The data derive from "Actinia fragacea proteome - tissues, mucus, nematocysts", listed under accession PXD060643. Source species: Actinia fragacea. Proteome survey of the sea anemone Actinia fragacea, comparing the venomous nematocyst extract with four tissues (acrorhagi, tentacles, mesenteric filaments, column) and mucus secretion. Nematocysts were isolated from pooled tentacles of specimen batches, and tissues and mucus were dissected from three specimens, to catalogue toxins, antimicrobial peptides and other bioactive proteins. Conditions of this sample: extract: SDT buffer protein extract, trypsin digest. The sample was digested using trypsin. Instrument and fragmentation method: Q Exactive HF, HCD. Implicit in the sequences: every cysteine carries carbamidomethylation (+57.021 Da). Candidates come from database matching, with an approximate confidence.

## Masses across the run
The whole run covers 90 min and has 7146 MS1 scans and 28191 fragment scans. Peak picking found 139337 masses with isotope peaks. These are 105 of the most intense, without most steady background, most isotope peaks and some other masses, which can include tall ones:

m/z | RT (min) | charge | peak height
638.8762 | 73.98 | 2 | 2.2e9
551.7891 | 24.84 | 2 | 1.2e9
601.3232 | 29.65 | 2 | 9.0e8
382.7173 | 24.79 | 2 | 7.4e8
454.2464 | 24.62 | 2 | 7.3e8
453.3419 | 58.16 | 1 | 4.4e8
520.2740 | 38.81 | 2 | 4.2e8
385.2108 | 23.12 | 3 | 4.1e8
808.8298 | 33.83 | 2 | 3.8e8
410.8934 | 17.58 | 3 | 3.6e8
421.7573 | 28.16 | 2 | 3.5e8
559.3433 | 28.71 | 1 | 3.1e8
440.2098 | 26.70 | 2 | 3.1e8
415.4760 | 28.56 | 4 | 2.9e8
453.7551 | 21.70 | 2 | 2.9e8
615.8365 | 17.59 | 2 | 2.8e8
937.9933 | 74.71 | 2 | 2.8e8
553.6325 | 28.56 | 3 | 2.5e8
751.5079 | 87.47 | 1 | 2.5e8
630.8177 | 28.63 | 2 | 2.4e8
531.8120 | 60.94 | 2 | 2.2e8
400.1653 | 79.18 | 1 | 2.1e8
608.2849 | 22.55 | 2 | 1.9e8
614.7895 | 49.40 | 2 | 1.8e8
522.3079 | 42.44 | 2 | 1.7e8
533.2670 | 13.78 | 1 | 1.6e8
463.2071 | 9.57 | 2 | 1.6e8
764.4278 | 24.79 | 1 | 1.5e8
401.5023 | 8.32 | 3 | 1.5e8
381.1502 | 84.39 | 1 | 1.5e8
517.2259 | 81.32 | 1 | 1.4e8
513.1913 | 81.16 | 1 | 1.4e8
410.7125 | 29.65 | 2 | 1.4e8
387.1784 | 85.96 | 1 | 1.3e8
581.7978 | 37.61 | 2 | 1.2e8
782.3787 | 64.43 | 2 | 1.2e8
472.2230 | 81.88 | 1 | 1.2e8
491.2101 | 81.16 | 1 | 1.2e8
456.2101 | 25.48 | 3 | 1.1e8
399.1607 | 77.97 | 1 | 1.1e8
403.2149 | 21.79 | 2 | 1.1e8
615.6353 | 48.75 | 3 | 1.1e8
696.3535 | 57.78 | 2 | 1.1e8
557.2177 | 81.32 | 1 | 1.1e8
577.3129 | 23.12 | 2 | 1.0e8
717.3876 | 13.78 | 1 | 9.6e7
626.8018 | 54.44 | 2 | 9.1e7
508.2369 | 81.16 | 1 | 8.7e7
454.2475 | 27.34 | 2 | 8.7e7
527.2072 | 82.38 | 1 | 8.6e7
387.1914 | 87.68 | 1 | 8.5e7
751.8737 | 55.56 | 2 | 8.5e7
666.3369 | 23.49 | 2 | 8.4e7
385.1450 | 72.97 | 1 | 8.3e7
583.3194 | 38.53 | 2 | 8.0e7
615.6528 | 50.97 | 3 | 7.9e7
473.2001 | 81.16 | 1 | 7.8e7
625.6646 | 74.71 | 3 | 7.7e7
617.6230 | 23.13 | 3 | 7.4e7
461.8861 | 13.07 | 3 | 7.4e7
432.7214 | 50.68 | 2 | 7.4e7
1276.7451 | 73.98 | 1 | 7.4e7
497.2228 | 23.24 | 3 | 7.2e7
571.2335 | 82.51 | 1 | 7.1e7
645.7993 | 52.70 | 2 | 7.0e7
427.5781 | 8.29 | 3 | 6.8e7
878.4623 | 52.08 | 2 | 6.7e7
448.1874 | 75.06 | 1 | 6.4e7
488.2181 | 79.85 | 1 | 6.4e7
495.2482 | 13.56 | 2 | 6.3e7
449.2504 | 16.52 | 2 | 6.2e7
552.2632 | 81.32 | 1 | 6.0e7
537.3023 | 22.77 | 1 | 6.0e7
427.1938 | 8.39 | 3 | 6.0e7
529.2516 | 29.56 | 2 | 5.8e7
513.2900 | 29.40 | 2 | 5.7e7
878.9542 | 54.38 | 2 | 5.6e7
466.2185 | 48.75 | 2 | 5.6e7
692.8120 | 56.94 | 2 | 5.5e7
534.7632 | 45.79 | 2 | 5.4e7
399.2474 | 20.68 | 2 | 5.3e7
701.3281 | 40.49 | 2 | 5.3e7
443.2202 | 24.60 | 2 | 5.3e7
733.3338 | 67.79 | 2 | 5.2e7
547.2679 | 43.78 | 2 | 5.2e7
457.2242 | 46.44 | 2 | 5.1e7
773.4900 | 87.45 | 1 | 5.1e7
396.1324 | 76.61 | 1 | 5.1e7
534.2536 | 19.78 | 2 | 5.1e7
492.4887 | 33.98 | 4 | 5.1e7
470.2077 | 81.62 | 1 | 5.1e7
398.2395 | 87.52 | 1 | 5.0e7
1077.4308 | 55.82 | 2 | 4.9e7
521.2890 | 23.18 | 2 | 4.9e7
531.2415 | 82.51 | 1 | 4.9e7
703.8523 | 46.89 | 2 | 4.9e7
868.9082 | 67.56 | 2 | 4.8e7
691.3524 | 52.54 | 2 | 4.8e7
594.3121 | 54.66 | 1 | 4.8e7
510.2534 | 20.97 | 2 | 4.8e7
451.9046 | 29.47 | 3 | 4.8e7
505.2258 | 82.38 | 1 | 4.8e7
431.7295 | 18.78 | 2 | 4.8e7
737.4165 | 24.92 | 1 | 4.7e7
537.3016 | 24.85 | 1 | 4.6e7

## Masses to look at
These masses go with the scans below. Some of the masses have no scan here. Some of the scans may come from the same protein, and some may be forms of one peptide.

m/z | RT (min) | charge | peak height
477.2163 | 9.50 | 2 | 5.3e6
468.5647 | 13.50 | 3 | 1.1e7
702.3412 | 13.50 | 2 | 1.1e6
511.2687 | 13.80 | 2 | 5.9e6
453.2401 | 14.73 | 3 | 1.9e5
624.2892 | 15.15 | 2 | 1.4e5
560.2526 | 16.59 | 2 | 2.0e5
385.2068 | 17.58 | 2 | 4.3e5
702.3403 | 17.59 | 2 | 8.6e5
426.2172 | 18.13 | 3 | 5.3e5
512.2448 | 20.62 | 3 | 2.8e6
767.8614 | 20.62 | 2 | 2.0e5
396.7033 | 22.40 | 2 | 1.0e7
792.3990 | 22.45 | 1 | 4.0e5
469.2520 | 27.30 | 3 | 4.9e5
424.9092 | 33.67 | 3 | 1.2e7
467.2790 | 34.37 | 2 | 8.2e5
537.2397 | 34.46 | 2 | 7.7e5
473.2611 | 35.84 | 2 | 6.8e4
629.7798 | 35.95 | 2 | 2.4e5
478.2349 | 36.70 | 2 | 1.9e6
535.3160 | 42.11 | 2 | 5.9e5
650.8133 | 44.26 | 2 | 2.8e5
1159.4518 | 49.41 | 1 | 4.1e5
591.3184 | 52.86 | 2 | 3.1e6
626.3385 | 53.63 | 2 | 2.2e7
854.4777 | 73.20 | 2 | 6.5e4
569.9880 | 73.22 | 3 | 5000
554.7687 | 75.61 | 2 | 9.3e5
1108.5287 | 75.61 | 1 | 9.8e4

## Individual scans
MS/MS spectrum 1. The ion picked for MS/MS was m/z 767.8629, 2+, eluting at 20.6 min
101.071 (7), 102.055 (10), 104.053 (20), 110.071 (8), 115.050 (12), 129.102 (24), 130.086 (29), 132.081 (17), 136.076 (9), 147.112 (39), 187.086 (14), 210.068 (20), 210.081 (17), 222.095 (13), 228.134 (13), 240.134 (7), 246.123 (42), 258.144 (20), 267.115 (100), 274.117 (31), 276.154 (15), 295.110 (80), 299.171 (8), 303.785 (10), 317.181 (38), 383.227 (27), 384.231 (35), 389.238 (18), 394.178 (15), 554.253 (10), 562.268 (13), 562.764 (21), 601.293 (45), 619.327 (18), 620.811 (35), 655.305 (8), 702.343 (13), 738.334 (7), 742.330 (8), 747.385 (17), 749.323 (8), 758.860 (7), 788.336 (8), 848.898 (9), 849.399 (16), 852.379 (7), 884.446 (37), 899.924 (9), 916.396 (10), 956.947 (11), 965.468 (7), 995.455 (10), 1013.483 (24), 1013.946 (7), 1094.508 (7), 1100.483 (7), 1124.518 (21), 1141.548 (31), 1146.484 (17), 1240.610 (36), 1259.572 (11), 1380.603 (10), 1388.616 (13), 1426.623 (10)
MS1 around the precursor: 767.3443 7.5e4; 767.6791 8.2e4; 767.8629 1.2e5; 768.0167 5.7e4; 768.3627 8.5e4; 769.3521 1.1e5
Possible identities:
#1 MYVQEHQTELEK (confidence 99%)
From: Endothelin-converting enzyme 1-like (LOC116308221, A0A6P8J499, Actinia tenebrosa)
Annotated peaks: 101.071 [immonium Q], 102.055 [immonium E], 104.053 [immonium M], 110.071 [immonium H], 129.102 [y1-H2O+], 130.086 [y1-NH3+], 136.076 [immonium Y], 147.112 [y1+], 228.134 [internal-VQ], 258.144 [y2-H2O+], 267.115 [a2+], 276.154 [y2+], 295.110 [b2+], 389.238 [y3+], 394.178 [b3+], 562.268 [y9-H2O++], 562.764 [y9-NH3++], 619.327 [y5+], 620.811 [y10++], 702.343 [y11++], 747.385 [y6+], 758.860 [parent-H2O++], 788.336 [b6+], 884.446 [y7+], 916.396 [b7+], 1013.483 [y8+], 1124.518 [y9-NH3+], 1141.548 [y9+], 1146.484 [b9+], 1240.610 [y10+], 1259.572 [b10+], 1388.616 [b11+]

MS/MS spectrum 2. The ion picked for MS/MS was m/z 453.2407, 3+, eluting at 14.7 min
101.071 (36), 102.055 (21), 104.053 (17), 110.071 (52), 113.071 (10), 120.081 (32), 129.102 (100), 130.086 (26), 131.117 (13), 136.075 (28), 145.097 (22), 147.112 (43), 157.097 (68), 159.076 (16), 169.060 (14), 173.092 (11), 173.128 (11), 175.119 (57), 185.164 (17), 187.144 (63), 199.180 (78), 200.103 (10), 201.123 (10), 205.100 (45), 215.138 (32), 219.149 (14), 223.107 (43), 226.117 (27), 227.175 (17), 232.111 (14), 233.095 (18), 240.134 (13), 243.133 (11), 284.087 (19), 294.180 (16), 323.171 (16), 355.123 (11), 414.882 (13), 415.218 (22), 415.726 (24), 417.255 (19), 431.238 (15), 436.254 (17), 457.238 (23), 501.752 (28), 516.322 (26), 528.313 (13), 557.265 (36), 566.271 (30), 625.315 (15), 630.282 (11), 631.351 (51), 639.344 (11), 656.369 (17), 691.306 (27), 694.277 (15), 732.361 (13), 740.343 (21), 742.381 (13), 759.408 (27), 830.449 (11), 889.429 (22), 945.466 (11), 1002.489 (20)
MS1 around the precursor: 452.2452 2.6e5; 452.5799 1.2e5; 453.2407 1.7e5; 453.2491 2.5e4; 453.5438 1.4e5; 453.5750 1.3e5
Possible identities:
#1 IIEGDAQDVNKR (confidence 99%)
From: Nesprin-1-like (LOC116308019, A0A6P8J3K3, Actinia tenebrosa)
Annotated peaks: 101.071 [immonium Q], 102.055 [immonium E], 175.119 [y1+], 199.180 [a2+], 227.175 [b2+], 415.726 [y7++], 417.255 [y3+], 457.238 [internal-DVNK], 501.752 [y9++], 516.322 [y4+], 557.265 [y10-H2O++], 566.271 [y10++], 631.351 [y5+], 742.381 [y6-NH3+], 759.408 [y6+], 830.449 [y7+], 945.466 [y8+], 1002.489 [y9+]

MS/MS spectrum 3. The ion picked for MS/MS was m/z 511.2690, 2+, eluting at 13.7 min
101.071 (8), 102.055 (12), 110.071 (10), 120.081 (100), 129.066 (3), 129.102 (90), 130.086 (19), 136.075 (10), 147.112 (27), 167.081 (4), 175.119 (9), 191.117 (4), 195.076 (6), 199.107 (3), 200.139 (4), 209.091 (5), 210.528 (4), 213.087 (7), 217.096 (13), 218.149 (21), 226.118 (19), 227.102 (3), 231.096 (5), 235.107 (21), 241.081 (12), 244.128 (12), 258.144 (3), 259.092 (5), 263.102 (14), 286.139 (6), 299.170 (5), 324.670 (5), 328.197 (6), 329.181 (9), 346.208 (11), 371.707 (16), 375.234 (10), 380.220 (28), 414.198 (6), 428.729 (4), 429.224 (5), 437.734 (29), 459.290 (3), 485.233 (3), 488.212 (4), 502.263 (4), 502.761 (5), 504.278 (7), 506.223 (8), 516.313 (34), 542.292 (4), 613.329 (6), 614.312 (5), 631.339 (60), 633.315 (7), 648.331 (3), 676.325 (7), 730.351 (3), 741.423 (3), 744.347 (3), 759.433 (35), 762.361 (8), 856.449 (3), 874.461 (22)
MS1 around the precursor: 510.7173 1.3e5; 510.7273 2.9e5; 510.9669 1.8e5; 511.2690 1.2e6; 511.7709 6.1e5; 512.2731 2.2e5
Possible identities:
#1 FDKDGLQAK (confidence 99%)
From: Endothelin-converting enzyme 1-like (LOC116308221, A0A6P8J499, Actinia tenebrosa)
Annotated peaks: 101.071 [immonium Q], 120.081 [immonium F], 129.102 [y1-H2O+], 130.086 [y1-NH3+], 147.112 [y1+], 200.139 [y2-H2O+], 218.149 [y2+], 235.107 [a2+], 244.128 [internal-DK], 263.102 [b2+], 286.139 [internal-DGL], 299.170 [internal-GLQ], 328.197 [y3-H2O+], 329.181 [y3-NH3+], 346.208 [y3+], 371.707 [y7-NH3++], 380.220 [y7++], 414.198 [internal-DGLQ], 428.729 [y8-H2O++], 429.224 [y8-NH3++], 437.734 [y8++], 459.290 [y4+], 488.212 [b4-H2O+], 502.263 [parent-H2O++], 502.761 [parent-H2O++ isotope], 506.223 [b4+], 516.313 [y5+], 613.329 [y6-H2O+], 614.312 [y6-NH3+], 631.339 [y6+], 648.331 [a6+], 676.325 [b6+], 741.423 [y7-H2O+], 759.433 [y7+], 856.449 [y8-H2O+], 874.461 [y8+]

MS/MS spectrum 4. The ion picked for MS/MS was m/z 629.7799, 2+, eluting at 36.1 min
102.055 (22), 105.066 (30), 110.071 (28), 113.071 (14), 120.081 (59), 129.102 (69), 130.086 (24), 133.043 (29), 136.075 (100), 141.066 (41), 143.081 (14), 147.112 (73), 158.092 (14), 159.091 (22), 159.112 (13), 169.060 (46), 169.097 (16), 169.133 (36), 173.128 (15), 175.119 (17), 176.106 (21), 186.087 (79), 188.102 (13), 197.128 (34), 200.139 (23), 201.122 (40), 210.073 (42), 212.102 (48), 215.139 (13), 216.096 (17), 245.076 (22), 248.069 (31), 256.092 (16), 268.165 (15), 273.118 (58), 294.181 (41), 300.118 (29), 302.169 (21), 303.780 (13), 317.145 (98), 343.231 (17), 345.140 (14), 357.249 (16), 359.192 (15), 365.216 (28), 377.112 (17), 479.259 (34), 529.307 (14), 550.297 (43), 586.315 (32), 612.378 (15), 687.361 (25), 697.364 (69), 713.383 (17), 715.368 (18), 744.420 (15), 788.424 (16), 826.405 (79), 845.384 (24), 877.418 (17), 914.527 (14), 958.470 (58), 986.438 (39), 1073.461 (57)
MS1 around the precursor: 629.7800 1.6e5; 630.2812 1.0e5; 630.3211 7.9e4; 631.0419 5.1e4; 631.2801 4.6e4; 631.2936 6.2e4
Possible identities:
#1 ANSCEFANAFK (confidence 99%)
From: Endothelin-converting enzyme 1-like (LOC116308221, A0A6P8J499, Actinia tenebrosa)
Annotated peaks: 102.055 [immonium E], 120.081 [immonium F], 129.102 [y1-H2O+], 130.086 [y1-NH3+], 133.043 [immonium C(cam)], 147.112 [y1+], 158.092 [a2+], 169.060 [b2-NH3+], 186.087 [b2+], 256.092 [b3-NH3+], 273.118 [b3+], 294.181 [y2+], 365.216 [y3+], 377.112 [internal-SCE], 479.259 [y4+], 550.297 [y5+], 697.364 [y6+], 826.405 [y7+], 986.438 [y8+], 1073.461 [y9+]

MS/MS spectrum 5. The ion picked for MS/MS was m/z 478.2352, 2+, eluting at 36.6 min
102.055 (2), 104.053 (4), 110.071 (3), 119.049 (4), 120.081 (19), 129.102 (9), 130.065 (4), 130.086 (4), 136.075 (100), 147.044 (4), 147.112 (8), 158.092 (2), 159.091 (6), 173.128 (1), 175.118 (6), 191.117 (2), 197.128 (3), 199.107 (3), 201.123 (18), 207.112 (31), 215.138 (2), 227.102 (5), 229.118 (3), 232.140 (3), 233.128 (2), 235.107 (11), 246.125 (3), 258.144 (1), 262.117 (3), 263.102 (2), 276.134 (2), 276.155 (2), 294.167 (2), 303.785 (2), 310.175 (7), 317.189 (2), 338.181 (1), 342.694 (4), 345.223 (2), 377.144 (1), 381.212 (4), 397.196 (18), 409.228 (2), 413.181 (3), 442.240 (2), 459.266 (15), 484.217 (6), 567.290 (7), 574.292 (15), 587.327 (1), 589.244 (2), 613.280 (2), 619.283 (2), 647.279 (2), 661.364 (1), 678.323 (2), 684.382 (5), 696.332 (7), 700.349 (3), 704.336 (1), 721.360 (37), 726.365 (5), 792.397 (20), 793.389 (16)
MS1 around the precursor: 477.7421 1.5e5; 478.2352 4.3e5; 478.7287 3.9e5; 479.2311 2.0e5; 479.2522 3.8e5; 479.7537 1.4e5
Possible identities:
#1 YAFDNIGR (confidence 99%)
From: Endothelin-converting enzyme 1-like (LOC116308221, A0A6P8J499, Actinia tenebrosa)
Annotated peaks: 120.081 [immonium F], 136.075 [immonium Y], 158.092 [y1-NH3+], 175.118 [y1+], 207.112 [a2+], 232.140 [y2+], 235.107 [b2+], 263.102 [internal-FD], 345.223 [y3+], 377.144 [internal-FDN], 442.240 [y4-NH3+], 459.266 [y4+], 574.292 [y5+], 704.336 [y6-NH3+], 721.360 [y6+], 792.397 [y7+]

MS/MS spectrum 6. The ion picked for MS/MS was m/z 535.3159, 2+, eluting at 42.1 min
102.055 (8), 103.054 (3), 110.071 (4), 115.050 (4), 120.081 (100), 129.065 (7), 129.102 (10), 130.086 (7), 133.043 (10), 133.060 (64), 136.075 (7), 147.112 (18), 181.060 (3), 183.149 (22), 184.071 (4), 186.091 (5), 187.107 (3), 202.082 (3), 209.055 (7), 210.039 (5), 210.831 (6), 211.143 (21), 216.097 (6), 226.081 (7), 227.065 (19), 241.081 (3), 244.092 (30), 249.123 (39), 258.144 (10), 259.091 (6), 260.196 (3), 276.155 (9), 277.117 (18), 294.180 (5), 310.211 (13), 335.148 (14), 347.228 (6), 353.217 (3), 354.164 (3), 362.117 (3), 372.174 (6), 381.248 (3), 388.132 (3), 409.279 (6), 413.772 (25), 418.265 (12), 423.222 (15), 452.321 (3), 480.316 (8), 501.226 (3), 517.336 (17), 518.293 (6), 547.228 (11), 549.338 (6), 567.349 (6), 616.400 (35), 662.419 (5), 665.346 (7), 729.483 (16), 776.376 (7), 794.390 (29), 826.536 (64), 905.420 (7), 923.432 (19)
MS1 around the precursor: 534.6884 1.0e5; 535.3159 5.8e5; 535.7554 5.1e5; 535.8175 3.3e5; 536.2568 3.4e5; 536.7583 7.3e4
Possible identities:
#1 DQPLVVASIK (confidence 99%)
From: Nesprin-1-like (LOC116308019, A0A6P8J3K3, Actinia tenebrosa)
Annotated peaks: 129.102 [y1-H2O+], 130.086 [y1-NH3+], 147.112 [y1+], 216.097 [a2+], 226.081 [b2-H2O+], 227.065 [b2-NH3+], 244.092 [b2+], 258.144 [internal-VAS], 260.196 [y2+], 310.211 [internal-PLV], 347.228 [y3+], 409.279 [internal-PLVV], 413.772 [y8++], 418.265 [y4+], 480.316 [internal-PLVVA], 517.336 [y5+], 567.349 [internal-PLVVAS], 616.400 [y6+], 729.483 [y7+], 826.536 [y8+]

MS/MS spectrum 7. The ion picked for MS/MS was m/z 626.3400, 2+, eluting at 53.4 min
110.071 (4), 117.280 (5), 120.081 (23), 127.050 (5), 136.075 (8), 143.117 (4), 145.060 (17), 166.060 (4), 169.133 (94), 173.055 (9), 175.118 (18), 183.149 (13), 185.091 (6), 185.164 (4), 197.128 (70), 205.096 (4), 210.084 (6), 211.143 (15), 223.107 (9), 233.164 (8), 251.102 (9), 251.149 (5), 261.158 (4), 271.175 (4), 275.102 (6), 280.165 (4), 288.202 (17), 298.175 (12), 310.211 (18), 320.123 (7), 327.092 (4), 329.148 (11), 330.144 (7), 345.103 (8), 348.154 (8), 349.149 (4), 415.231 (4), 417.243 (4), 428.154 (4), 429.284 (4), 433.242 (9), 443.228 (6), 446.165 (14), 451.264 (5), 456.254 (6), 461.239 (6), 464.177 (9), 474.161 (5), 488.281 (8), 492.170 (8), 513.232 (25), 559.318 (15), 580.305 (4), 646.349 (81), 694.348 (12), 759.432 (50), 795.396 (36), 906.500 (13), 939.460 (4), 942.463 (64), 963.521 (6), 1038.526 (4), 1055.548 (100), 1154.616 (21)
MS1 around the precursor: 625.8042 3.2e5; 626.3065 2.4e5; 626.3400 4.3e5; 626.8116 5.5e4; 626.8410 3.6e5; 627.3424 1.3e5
Possible identities:
#1 PVLFTNEYLR (confidence 99%)
From: Endothelin-converting enzyme 1-like (LOC116308221, A0A6P8J499, Actinia tenebrosa)
Annotated peaks: 120.081 [immonium F], 136.075 [immonium Y], 169.133 [a2+], 175.118 [y1+], 197.128 [b2+], 233.164 [internal-LF-CO], 261.158 [internal-LF], 271.175 [y2-NH3+], 288.202 [y2+], 310.211 [b3+], 451.264 [y3+], 580.305 [y4+], 694.348 [y5+], 795.396 [y6+], 942.463 [y7+], 1038.526 [y8-NH3+], 1055.548 [y8+], 1154.616 [y9+]

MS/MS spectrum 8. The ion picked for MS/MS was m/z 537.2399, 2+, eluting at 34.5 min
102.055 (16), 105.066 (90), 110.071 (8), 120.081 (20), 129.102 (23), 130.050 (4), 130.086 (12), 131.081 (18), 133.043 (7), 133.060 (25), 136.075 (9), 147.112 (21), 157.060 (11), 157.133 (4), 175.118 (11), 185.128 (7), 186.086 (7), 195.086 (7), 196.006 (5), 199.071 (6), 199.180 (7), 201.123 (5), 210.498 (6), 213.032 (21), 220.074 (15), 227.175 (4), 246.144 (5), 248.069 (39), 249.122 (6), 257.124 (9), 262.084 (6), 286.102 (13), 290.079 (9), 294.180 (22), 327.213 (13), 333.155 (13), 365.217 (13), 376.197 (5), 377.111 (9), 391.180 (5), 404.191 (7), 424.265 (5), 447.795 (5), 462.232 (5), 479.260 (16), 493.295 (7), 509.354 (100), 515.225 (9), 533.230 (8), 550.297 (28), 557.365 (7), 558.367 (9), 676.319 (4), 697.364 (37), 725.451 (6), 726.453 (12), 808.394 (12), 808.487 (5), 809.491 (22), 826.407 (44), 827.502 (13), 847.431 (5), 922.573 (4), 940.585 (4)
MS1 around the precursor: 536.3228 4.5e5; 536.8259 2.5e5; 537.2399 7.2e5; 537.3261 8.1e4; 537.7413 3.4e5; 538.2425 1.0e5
Relative to scan 4, this peptide measures about 185.08 Da lighter. Recurring here: scan 4's y1+, y2+, y3+, y4+, y5+, y6+ and y7+.
Possible identities:
#1 SCEFANAFK (confidence 99%)
From: Endothelin-converting enzyme 1-like (LOC116308221, A0A6P8J499, Actinia tenebrosa)
Annotated peaks: 102.055 [immonium E], 120.081 [immonium F], 129.102 [y1-H2O+], 130.086 [y1-NH3+], 133.043 [immonium C(cam)], 147.112 [y1+], 220.074 [a2+], 248.069 [b2+], 257.124 [internal-ANA], 294.180 [y2+], 333.155 [internal-FAN], 365.217 [y3+], 377.111 [b3+], 404.191 [internal-FANA], 462.232 [y4-NH3+], 479.260 [y4+], 550.297 [y5+], 697.364 [y6+], 808.394 [y7-H2O+], 826.407 [y7+]

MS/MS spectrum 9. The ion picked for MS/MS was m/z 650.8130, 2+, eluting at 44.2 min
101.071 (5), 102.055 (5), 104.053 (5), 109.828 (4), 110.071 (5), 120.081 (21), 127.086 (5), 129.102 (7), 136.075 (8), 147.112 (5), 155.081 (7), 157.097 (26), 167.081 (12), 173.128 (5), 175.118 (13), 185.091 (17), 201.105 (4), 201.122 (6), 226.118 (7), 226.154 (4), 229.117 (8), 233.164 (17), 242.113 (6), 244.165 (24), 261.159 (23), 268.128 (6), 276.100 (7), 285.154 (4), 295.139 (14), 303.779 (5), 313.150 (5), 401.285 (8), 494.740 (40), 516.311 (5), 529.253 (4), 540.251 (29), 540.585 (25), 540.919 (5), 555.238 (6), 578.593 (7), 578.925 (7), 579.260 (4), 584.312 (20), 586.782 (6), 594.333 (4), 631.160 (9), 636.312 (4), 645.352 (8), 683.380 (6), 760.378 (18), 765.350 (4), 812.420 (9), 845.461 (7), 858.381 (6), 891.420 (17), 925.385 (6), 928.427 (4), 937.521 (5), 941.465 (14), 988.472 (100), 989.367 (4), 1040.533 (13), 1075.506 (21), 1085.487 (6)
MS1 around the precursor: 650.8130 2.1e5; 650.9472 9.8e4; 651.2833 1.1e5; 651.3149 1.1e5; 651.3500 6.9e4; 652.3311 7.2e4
Possible identities:
#1 AGPSPMDEDILR (confidence 99%)
From: Nesprin-1-like (LOC116308019, A0A6P8J3K3, Actinia tenebrosa)
Annotated peaks: 101.071 [a2+], 102.055 [immonium E], 104.053 [immonium M], 175.118 [y1+], 226.118 [b3+], 242.113 [internal-GPS], 285.154 [a4+], 295.139 [b4-H2O+], 313.150 [b4+], 401.285 [y3+], 494.740 [y8++], 516.311 [y4+], 529.253 [y9-H2O++], 586.782 [y10++], 645.352 [y5+], 760.378 [y6+], 891.420 [y7+], 988.472 [y8+], 1075.506 [y9+]

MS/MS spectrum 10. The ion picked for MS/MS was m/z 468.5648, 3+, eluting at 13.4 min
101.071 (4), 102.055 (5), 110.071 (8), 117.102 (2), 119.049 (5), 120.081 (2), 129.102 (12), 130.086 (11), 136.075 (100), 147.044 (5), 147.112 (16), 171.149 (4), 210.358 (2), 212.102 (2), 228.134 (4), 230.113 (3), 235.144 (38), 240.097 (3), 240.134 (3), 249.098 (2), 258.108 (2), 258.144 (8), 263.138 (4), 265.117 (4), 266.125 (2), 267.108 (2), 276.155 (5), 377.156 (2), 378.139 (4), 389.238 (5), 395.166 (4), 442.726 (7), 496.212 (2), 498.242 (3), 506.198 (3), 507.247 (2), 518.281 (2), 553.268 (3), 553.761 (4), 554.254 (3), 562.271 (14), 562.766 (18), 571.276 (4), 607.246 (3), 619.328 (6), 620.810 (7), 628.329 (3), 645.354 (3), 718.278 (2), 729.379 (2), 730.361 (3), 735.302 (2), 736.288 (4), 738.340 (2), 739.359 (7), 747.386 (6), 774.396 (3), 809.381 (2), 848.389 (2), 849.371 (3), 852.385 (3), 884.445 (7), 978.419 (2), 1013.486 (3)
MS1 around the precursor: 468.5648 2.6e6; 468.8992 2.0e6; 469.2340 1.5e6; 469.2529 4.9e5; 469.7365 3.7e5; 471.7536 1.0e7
Relative to scan 1, the neutral mass is about 131.04 Da lighter. Shared peaks include that scan's y1+, y2+, y3+, y5+, y6+, y7+, y8+ and y10++. Shifted by that mass: scan 1's b3+ to 263.138 (b2+ here).
Possible identities:
#1 YVQEHQTELEK (confidence 99%)
From: Endothelin-converting enzyme 1-like (LOC116308221, A0A6P8J499, Actinia tenebrosa)
Annotated peaks: 101.071 [immonium Q], 102.055 [immonium E], 110.071 [immonium H], 129.102 [y1-H2O+], 130.086 [y1-NH3+], 136.075 [immonium Y], 147.112 [y1+], 212.102 [internal-QT-H2O], 228.134 [internal-VQ], 230.113 [internal-QT], 235.144 [a2+], 240.097 [internal-QE-H2O], 249.098 [internal-EH-H2O], 258.108 [internal-QE], 258.144 [y2-H2O+], 263.138 [b2+], 266.125 [internal-HQ], 267.108 [internal-EH], 276.155 [y2+], 377.156 [internal-QEH-H2O], 389.238 [y3+], 395.166 [internal-QEH], 442.726 [y7++], 496.212 [internal-EHQT], 498.242 [y8-H2O++], 507.247 [y8++], 518.281 [y4+], 562.271 [y9-H2O++], 562.766 [y9-NH3++], 571.276 [y9++], 619.328 [y5+], 620.810 [y10++], 729.379 [y6-H2O+], 730.361 [y6-NH3+], 747.386 [y6+], 884.445 [y7+], 1013.486 [y8+]

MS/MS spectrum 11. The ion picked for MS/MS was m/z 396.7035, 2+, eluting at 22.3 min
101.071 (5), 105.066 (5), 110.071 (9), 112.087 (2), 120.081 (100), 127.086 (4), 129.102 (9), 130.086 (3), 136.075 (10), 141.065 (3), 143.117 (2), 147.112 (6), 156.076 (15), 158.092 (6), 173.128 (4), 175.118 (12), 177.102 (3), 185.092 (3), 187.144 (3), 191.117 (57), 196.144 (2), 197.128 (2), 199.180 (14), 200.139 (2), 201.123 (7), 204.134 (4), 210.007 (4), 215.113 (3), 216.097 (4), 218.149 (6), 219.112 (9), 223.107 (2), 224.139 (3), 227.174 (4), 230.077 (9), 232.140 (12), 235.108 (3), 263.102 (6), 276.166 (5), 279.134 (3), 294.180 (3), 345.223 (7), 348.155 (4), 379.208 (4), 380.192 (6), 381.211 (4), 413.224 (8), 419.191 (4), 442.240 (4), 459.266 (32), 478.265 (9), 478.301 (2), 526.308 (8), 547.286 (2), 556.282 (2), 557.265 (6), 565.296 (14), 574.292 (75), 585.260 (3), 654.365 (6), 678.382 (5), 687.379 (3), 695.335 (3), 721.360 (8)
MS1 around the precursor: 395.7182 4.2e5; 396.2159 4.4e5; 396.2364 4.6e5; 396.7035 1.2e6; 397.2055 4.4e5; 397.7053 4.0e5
Against scan 5, this peptide measures about 163.06 Da lighter. Shared peaks include that scan's y1+, y2+, y3+, y4+, y5+ and y6+.
Possible identities:
#1 AFDNIGR (confidence 99%)
From: Endothelin-converting enzyme 1-like (LOC116308221, A0A6P8J499, Actinia tenebrosa)
Annotated peaks: 112.087 [immonium R-NH3], 120.081 [immonium F], 158.092 [y1-NH3+], 175.118 [y1+], 191.117 [a2+], 215.113 [y2-NH3+], 219.112 [b2+], 230.077 [internal-DN], 232.140 [y2+], 235.108 [internal-FD-CO], 263.102 [internal-FD], 279.134 [y5-NH3++], 345.223 [y3+], 442.240 [y4-NH3+], 459.266 [y4+], 556.282 [y5-H2O+], 557.265 [y5-NH3+], 574.292 [y5+], 721.360 [y6+]

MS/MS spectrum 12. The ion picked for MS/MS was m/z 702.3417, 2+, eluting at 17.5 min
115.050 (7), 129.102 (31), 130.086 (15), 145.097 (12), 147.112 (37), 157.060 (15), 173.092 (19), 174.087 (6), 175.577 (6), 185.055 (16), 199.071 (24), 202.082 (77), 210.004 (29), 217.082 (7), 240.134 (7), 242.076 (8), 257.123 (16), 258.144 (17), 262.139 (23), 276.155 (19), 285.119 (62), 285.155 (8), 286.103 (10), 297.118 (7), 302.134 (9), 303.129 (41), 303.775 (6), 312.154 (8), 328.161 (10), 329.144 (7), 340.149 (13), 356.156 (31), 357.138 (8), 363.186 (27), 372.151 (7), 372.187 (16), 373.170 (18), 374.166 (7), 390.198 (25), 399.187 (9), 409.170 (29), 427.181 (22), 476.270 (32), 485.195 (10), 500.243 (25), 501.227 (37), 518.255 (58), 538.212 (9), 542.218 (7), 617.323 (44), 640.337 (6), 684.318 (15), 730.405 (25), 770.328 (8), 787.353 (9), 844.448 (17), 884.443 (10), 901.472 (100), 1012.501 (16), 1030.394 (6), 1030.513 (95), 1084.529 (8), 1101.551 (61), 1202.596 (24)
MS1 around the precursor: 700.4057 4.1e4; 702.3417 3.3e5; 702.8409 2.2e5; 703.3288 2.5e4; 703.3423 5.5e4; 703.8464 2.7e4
Possible identities:
#1 SNTAEGNLVQQDK (confidence 99%)
From: Uncharacterized protein LOC116289442 (LOC116289442, A0A6P8H761, Actinia tenebrosa)
Annotated peaks: 129.102 [y1-H2O+], 130.086 [y1-NH3+], 145.097 [internal-TA-CO], 147.112 [y1+], 173.092 [internal-TA], 174.087 [a2+], 185.055 [b2-NH3+], 202.082 [b2+], 257.123 [internal-QQ], 262.139 [y2+], 285.119 [b3-H2O+], 285.155 [internal-GNL], 286.103 [b3-NH3+], 302.134 [internal-TAE], 303.129 [b3+], 356.156 [b4-H2O+], 357.138 [b4-NH3+], 372.151 [internal-QQD], 372.187 [y3-H2O+], 373.170 [y3-NH3+], 374.166 [b4+], 390.198 [y3+], 485.195 [b5-H2O+], 500.243 [y4-H2O+], 501.227 [y4-NH3+], 518.255 [y4+], 542.218 [b6-H2O+], 617.323 [y5+], 730.405 [y6+], 770.328 [b8-NH3+], 787.353 [b8+], 844.448 [y7+], 884.443 [y8-NH3+], 901.472 [y8+], 1012.501 [y9-H2O+], 1030.513 [y9+], 1084.529 [y10-NH3+], 1101.551 [y10+], 1202.596 [y11+]

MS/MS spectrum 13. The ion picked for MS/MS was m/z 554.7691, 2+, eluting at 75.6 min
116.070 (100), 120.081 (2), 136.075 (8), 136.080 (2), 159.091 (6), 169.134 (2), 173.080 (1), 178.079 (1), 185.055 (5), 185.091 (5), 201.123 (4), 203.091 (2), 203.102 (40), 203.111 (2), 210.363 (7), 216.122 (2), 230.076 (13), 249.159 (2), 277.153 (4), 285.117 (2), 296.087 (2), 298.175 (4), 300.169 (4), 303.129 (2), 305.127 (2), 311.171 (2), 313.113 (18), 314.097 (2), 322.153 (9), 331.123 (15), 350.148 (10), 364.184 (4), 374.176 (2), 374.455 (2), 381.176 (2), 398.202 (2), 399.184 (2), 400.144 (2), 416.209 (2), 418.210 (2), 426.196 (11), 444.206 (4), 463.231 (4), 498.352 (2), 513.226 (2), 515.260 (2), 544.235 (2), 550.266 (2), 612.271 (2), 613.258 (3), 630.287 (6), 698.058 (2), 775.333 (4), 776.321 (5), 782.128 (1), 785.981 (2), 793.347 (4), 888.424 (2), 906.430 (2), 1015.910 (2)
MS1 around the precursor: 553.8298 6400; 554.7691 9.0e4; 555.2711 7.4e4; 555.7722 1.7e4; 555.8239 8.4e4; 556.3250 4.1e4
Possible identities:
#1 DNTIWYLSP (confidence 99%)
From: Endothelin-converting enzyme 1-like (LOC116308221, A0A6P8J499, Actinia tenebrosa)
Annotated peaks: 116.070 [y1+], 136.075 [immonium Y], 159.091 [immonium W], 185.091 [y2-H2O+], 201.123 [internal-LS], 203.102 [y2+], 230.076 [b2+], 249.159 [internal-YL-CO], 277.153 [internal-YL], 298.175 [y3-H2O+], 300.169 [internal-IW], 303.129 [a3+], 313.113 [b3-H2O+], 314.097 [b3-NH3+], 322.153 [internal-WY-CO], 331.123 [b3+], 350.148 [internal-WY], 364.184 [internal-YLS], 416.209 [a4+], 426.196 [b4-H2O+], 444.206 [b4+], 463.231 [internal-IWY], 515.260 [internal-NTIW], 550.266 [internal-WYLS], 612.271 [b5-H2O+], 613.258 [b5-NH3+], 630.287 [b5+], 775.333 [b6-H2O+], 776.321 [b6-NH3+], 793.347 [b6+], 888.424 [b7-H2O+], 906.430 [b7+]

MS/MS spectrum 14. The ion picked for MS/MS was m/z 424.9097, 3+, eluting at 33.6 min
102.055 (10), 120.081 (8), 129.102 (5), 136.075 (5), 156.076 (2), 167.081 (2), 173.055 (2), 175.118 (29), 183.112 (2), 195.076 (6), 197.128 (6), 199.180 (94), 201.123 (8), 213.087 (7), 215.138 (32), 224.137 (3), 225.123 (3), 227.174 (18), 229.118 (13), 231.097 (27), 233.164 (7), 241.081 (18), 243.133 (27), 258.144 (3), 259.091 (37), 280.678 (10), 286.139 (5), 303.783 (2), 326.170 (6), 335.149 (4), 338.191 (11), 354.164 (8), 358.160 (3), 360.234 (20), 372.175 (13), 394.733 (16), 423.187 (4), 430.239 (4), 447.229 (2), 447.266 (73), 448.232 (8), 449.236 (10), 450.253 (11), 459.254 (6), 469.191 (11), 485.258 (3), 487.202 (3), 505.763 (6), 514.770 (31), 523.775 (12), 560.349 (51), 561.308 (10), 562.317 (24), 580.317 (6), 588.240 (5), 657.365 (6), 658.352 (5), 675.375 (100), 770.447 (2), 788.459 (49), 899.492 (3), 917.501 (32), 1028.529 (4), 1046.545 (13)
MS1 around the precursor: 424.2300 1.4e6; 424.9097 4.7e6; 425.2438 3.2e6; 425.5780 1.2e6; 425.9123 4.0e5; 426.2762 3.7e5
Possible identities:
#1 LLEEQE[+14.0157]LTRK (confidence 20%)
#2 LLEEQELTR[+14.0157]K (confidence 15%)
These differ only in where the modification sits.
From: Sarcolemmal membrane-associated protein-like (LOC116305898, A0A6P8J0T3, Actinia tenebrosa), if the peptide is right
Annotated peaks, assuming the first: 102.055 [immonium E], 129.102 [y1-H2O+], 199.180 [a2+], 227.174 [b2+], 354.164 [internal-LEE-H2O], 372.175 [internal-LEE], 394.733 [y6++], 450.253 [y7-H2O++], 459.254 [y7++], 485.258 [b4+], 514.770 [y8-H2O++], 523.775 [y8++], 580.317 [y9++], 770.447 [y6-H2O+], 788.459 [y6+], 899.492 [y7-H2O+], 917.501 [y7+], 1028.529 [y8-H2O+], 1046.545 [y8+]

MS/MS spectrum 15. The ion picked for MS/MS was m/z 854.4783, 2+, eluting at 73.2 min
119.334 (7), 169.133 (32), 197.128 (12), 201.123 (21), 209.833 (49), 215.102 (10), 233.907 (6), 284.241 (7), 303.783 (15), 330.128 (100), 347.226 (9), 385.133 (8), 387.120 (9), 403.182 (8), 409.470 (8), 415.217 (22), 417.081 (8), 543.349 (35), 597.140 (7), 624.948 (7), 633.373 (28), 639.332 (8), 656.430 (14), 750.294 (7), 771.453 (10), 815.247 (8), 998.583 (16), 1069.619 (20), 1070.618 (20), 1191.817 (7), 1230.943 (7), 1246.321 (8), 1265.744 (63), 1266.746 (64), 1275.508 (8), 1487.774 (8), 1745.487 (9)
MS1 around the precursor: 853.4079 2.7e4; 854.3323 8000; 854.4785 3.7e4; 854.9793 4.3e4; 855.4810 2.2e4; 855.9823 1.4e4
Possible identities:
#1 VDDIPVANLDLPVSLK (confidence 99%)
From: AP-3 complex subunit delta (LOC116301682, A0A6P8IID1, Actinia tenebrosa)
Annotated peaks: 169.133 [internal-PV-CO], 197.128 [internal-PV], 201.123 [internal-SL], 215.102 [b2+], 330.128 [b3+], 347.226 [y3+], 543.349 [y5+], 633.373 [y12++], 639.332 [b6+], 656.430 [y6+], 771.453 [y7+], 998.583 [y9+], 1069.619 [y10+], 1070.618 [y10+ isotope], 1265.744 [y12+], 1266.746 [y12+ isotope]

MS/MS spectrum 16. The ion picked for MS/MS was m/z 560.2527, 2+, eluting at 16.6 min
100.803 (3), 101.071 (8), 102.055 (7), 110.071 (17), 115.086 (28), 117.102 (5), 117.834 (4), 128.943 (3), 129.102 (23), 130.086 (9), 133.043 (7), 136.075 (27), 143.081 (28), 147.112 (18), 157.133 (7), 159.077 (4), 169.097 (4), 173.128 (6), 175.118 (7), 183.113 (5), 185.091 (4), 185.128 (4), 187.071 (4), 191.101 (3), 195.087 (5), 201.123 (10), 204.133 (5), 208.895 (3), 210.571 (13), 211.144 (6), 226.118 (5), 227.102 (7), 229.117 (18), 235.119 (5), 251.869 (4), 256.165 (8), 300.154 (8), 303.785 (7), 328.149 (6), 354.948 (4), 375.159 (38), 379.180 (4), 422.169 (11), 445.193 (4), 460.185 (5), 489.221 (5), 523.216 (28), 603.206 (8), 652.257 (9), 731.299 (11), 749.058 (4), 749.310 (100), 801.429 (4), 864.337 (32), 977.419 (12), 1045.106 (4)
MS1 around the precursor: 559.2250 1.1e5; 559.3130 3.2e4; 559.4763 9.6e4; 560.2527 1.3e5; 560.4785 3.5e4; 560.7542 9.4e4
Possible identities:
#1 AAIDPETCDK (confidence 99%)
From: Nesprin-1-like (LOC116308019, A0A6P8J3K3, Actinia tenebrosa)
Annotated peaks: 102.055 [immonium E], 115.086 [a2+], 129.102 [y1-H2O+], 130.086 [y1-NH3+], 133.043 [immonium C(cam)], 143.081 [b2+], 147.112 [y1+], 157.133 [internal-AI-CO], 185.128 [internal-AI], 201.123 [internal-ID-CO], 227.102 [internal-PE], 229.117 [internal-ID], 256.165 [b3+], 300.154 [internal-AID], 328.149 [internal-PET], 375.159 [y6++], 422.169 [y3+], 523.216 [y4+], 603.206 [internal-PETCD], 652.257 [y5+], 731.299 [y6-H2O+], 749.310 [y6+], 864.337 [y7+], 977.419 [y8+]

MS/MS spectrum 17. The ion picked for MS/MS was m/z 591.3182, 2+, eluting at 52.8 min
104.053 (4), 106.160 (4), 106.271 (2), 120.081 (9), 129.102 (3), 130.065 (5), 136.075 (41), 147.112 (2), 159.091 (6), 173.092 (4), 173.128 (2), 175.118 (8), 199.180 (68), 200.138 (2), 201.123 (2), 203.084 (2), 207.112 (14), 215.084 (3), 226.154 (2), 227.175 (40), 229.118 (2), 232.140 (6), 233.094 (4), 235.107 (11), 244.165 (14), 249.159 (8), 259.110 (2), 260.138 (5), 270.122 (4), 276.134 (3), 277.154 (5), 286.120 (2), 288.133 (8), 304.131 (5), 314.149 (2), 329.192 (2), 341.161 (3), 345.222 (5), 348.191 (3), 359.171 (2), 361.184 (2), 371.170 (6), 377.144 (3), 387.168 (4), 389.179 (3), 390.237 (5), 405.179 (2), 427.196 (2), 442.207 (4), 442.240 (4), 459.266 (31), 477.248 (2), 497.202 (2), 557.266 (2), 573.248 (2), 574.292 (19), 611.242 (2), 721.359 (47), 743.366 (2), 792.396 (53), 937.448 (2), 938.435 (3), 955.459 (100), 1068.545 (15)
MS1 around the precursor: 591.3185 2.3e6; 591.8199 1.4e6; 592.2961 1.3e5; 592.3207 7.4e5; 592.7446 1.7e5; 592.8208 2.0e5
Compared with scan 5, this peptide measures about 226.17 Da heavier. Recurring here: scan 5's y1+, y2+, y3+, y4+, y5+, y6+ and y7+.
Possible identities:
#1 ILYAFDNIGR (confidence 99%)
From: Endothelin-converting enzyme 1-like (LOC116308221, A0A6P8J499, Actinia tenebrosa)
Annotated peaks: 120.081 [immonium F], 136.075 [immonium Y], 175.118 [y1+], 199.180 [a2+], 207.112 [internal-YA-CO], 227.175 [b2+], 232.140 [y2+], 235.107 [internal-YA], 249.159 [internal-LY-CO], 277.154 [internal-LY], 345.222 [y3+], 348.191 [internal-LYA], 361.184 [y6++], 377.144 [internal-FDN], 390.237 [b3+], 442.240 [y4-NH3+], 459.266 [y4+], 497.202 [internal-YAFD], 557.266 [y5-NH3+], 574.292 [y5+], 721.359 [y6+], 792.396 [y7+], 937.448 [y8-H2O+], 938.435 [y8-NH3+], 955.459 [y8+], 1068.545 [y9+]

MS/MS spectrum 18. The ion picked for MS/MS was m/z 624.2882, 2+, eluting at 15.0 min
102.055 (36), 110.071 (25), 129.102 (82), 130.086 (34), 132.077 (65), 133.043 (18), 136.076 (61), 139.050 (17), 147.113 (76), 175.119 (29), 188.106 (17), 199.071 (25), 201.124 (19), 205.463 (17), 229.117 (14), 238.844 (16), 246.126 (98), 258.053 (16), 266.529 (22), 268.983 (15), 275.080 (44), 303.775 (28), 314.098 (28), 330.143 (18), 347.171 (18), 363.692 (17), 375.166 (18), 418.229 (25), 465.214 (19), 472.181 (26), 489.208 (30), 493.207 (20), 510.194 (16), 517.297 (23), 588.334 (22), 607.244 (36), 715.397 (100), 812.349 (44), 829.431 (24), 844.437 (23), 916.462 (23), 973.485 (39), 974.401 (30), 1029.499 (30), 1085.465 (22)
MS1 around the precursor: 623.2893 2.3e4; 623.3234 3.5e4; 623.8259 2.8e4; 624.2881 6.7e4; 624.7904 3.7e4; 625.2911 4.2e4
Possible identities:
#1 NCEQQAVEAAK (confidence 99%)
From: Sarcolemmal membrane-associated protein-like (LOC116305898, A0A6P8J0T3, Actinia tenebrosa)
Annotated peaks: 102.055 [immonium E], 129.102 [y1-H2O+], 130.086 [y1-NH3+], 133.043 [immonium C(cam)], 147.113 [y1+], 201.124 [y2-NH3+], 258.053 [b2-NH3+], 275.080 [b2+], 418.229 [y4+], 517.297 [y5+], 588.334 [y6+], 973.485 [y9+]

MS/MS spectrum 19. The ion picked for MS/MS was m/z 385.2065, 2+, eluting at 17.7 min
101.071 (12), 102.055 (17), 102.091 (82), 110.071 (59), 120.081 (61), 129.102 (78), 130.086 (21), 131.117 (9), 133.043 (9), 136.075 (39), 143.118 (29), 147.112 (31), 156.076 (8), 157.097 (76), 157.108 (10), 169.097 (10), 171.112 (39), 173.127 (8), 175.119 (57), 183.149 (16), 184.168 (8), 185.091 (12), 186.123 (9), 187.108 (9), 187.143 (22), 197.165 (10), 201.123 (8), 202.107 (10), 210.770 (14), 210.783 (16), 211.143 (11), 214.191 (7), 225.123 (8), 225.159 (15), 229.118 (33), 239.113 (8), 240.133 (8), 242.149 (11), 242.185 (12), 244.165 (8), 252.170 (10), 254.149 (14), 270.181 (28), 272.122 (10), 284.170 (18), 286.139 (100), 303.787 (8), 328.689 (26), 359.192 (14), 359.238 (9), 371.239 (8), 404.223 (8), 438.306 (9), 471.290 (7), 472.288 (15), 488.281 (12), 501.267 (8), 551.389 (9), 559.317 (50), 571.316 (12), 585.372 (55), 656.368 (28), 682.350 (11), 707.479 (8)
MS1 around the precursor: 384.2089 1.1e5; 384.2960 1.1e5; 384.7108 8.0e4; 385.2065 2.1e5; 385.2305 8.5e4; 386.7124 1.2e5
Possible identities: not identified

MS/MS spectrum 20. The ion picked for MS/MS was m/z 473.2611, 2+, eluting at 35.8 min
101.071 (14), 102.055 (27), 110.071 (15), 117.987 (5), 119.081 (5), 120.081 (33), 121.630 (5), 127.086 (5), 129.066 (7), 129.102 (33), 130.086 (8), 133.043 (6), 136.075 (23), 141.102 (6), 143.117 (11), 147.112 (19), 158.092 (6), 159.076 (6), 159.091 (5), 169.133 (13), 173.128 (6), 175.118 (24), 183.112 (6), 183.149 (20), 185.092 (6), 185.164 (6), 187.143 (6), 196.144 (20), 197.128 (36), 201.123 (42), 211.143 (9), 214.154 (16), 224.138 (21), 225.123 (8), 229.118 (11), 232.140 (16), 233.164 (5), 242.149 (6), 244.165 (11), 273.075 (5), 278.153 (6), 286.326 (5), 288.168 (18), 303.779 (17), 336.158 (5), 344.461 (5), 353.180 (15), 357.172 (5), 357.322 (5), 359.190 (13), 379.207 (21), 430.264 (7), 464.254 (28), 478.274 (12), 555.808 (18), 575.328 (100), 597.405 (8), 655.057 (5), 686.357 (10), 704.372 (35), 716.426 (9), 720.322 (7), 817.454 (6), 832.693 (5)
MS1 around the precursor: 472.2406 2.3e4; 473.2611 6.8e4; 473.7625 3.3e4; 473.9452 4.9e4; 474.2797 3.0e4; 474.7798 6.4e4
Possible identities:
#1 QLEPVFGR (confidence 99%)
From: Nesprin-1-like (LOC116308019, A0A6P8J3K3, Actinia tenebrosa)
Annotated peaks: 101.071 [a1+], 102.055 [immonium E], 120.081 [immonium F], 158.092 [y1-NH3+], 169.133 [internal-PV-CO], 175.118 [y1+], 197.128 [internal-PV], 214.154 [a2+], 224.138 [b2-H2O+], 225.123 [b2-NH3+], 232.140 [y2+], 242.149 [b2+], 288.168 [y5++], 353.180 [b3-H2O+], 379.207 [y3+], 464.254 [parent-H2O++], 478.274 [y4+], 575.328 [y5+], 686.357 [y6-H2O+], 704.372 [y6+], 817.454 [y7+]

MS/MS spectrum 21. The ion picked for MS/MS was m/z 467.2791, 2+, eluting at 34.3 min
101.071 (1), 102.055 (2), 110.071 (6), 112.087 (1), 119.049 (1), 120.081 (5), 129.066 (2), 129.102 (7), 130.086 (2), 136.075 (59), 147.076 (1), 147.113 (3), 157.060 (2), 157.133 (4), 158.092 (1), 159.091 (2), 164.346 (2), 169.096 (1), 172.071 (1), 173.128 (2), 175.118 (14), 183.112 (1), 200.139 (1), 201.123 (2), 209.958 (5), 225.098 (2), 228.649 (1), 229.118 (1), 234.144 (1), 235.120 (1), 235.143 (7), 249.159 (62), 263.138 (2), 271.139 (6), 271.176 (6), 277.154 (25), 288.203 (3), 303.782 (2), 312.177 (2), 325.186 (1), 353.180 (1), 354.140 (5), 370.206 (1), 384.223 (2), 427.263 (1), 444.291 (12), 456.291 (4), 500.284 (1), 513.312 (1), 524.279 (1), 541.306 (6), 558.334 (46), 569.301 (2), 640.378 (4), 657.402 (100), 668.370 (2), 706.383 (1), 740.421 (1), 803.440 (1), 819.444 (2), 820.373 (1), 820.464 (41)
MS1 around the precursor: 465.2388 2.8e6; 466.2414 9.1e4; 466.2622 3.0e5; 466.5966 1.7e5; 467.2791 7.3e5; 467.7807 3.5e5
Possible identities:
#1 IYVNGVLR (confidence 99%)
From: Uncharacterized protein LOC116289442 (LOC116289442, A0A6P8H761, Actinia tenebrosa)
Annotated peaks: 112.087 [immonium R-NH3], 136.075 [immonium Y], 158.092 [y1-NH3+], 172.071 [internal-NG], 175.118 [y1+], 235.143 [internal-YV-CO], 249.159 [a2+], 263.138 [internal-YV], 271.139 [internal-VNG], 271.176 [y2-NH3+], 277.154 [b2+], 288.203 [y2+], 370.206 [internal-VNGV], 384.223 [internal-NGVL], 427.263 [y4-NH3+], 444.291 [y4+], 541.306 [y5-NH3+], 558.334 [y5+], 640.378 [y6-NH3+], 657.402 [y6+], 803.440 [y7-NH3+], 820.464 [y7+]

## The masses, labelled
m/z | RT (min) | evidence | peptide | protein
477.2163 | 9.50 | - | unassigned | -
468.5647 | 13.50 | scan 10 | YVQEHQTELEK | Endothelin-converting enzyme 1-like (A0A6P8J499)
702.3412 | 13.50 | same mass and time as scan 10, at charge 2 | YVQEHQTELEK | Endothelin-converting enzyme 1-like (A0A6P8J499)
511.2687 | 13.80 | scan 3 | FDKDGLQAK | Endothelin-converting enzyme 1-like (A0A6P8J499)
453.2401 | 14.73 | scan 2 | IIEGDAQDVNKR | Nesprin-1-like (A0A6P8J3K3)
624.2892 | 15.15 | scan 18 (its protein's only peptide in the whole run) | NCEQQAVEAAK | Sarcolemmal membrane-associated protein-like (A0A6P8J0T3) (rests on one peptide)
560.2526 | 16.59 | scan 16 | AAIDPETCDK | Nesprin-1-like (A0A6P8J3K3)
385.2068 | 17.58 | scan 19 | unassigned | -
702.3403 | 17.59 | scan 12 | SNTAEGNLVQQDK | Uncharacterized protein LOC116289442 (A0A6P8H761)
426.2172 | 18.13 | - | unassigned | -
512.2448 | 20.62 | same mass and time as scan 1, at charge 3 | MYVQEHQTELEK | Endothelin-converting enzyme 1-like (A0A6P8J499)
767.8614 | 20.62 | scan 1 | MYVQEHQTELEK | Endothelin-converting enzyme 1-like (A0A6P8J499)
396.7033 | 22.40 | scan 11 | AFDNIGR | Endothelin-converting enzyme 1-like (A0A6P8J499)
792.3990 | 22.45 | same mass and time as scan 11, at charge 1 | AFDNIGR | Endothelin-converting enzyme 1-like (A0A6P8J499)
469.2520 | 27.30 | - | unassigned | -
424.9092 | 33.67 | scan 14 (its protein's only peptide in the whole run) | LLEEQE[+14.0157]LTRK (only a guess) | Sarcolemmal membrane-associated protein-like (A0A6P8J0T3), if the peptide is right (rests on one peptide)
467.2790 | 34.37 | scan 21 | IYVNGVLR | Uncharacterized protein LOC116289442 (A0A6P8H761)
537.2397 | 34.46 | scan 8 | SCEFANAFK | Endothelin-converting enzyme 1-like (A0A6P8J499)
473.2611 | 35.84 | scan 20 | QLEPVFGR | Nesprin-1-like (A0A6P8J3K3)
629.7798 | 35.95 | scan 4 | ANSCEFANAFK | Endothelin-converting enzyme 1-like (A0A6P8J499)
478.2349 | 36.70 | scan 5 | YAFDNIGR | Endothelin-converting enzyme 1-like (A0A6P8J499)
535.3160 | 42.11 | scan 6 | DQPLVVASIK | Nesprin-1-like (A0A6P8J3K3)
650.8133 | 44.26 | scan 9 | AGPSPMDEDILR | Nesprin-1-like (A0A6P8J3K3)
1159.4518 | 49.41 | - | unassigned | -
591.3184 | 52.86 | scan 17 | ILYAFDNIGR | Endothelin-converting enzyme 1-like (A0A6P8J499)
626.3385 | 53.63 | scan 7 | PVLFTNEYLR | Endothelin-converting enzyme 1-like (A0A6P8J499)
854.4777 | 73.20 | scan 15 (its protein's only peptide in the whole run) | VDDIPVANLDLPVSLK | AP-3 complex subunit delta (A0A6P8IID1) (rests on one peptide)
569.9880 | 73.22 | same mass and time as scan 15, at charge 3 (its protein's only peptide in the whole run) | VDDIPVANLDLPVSLK | AP-3 complex subunit delta (A0A6P8IID1) (rests on one peptide)
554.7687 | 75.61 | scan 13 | DNTIWYLSP | Endothelin-converting enzyme 1-like (A0A6P8J499)
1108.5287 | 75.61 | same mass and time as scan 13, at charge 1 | DNTIWYLSP | Endothelin-converting enzyme 1-like (A0A6P8J499)

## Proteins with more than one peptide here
- Scans 1, 3, 4, 5, 7, 8, 10, 11, 13 and 17: 10 peptides of Endothelin-converting enzyme 1-like (LOC116308221, A0A6P8J499, Actinia tenebrosa). These scans cover residues 71-82, 180-188, 212-221, 236-245, 247-255 and 374-384 of its 407 residues.
- Scans 2, 6, 9, 16 and 20: 5 peptides of Nesprin-1-like (LOC116308019, A0A6P8J3K3, Actinia tenebrosa). These scans cover residues 529-540, 8722-8729, 9243-9252, 9296-9307 and 9951-9960 of its 13081 residues.
- Scans 12 and 21: 2 peptides of Uncharacterized protein LOC116289442 (LOC116289442, A0A6P8H761, Actinia tenebrosa). These scans cover residues 161-173 and 190-197 of its 320 residues.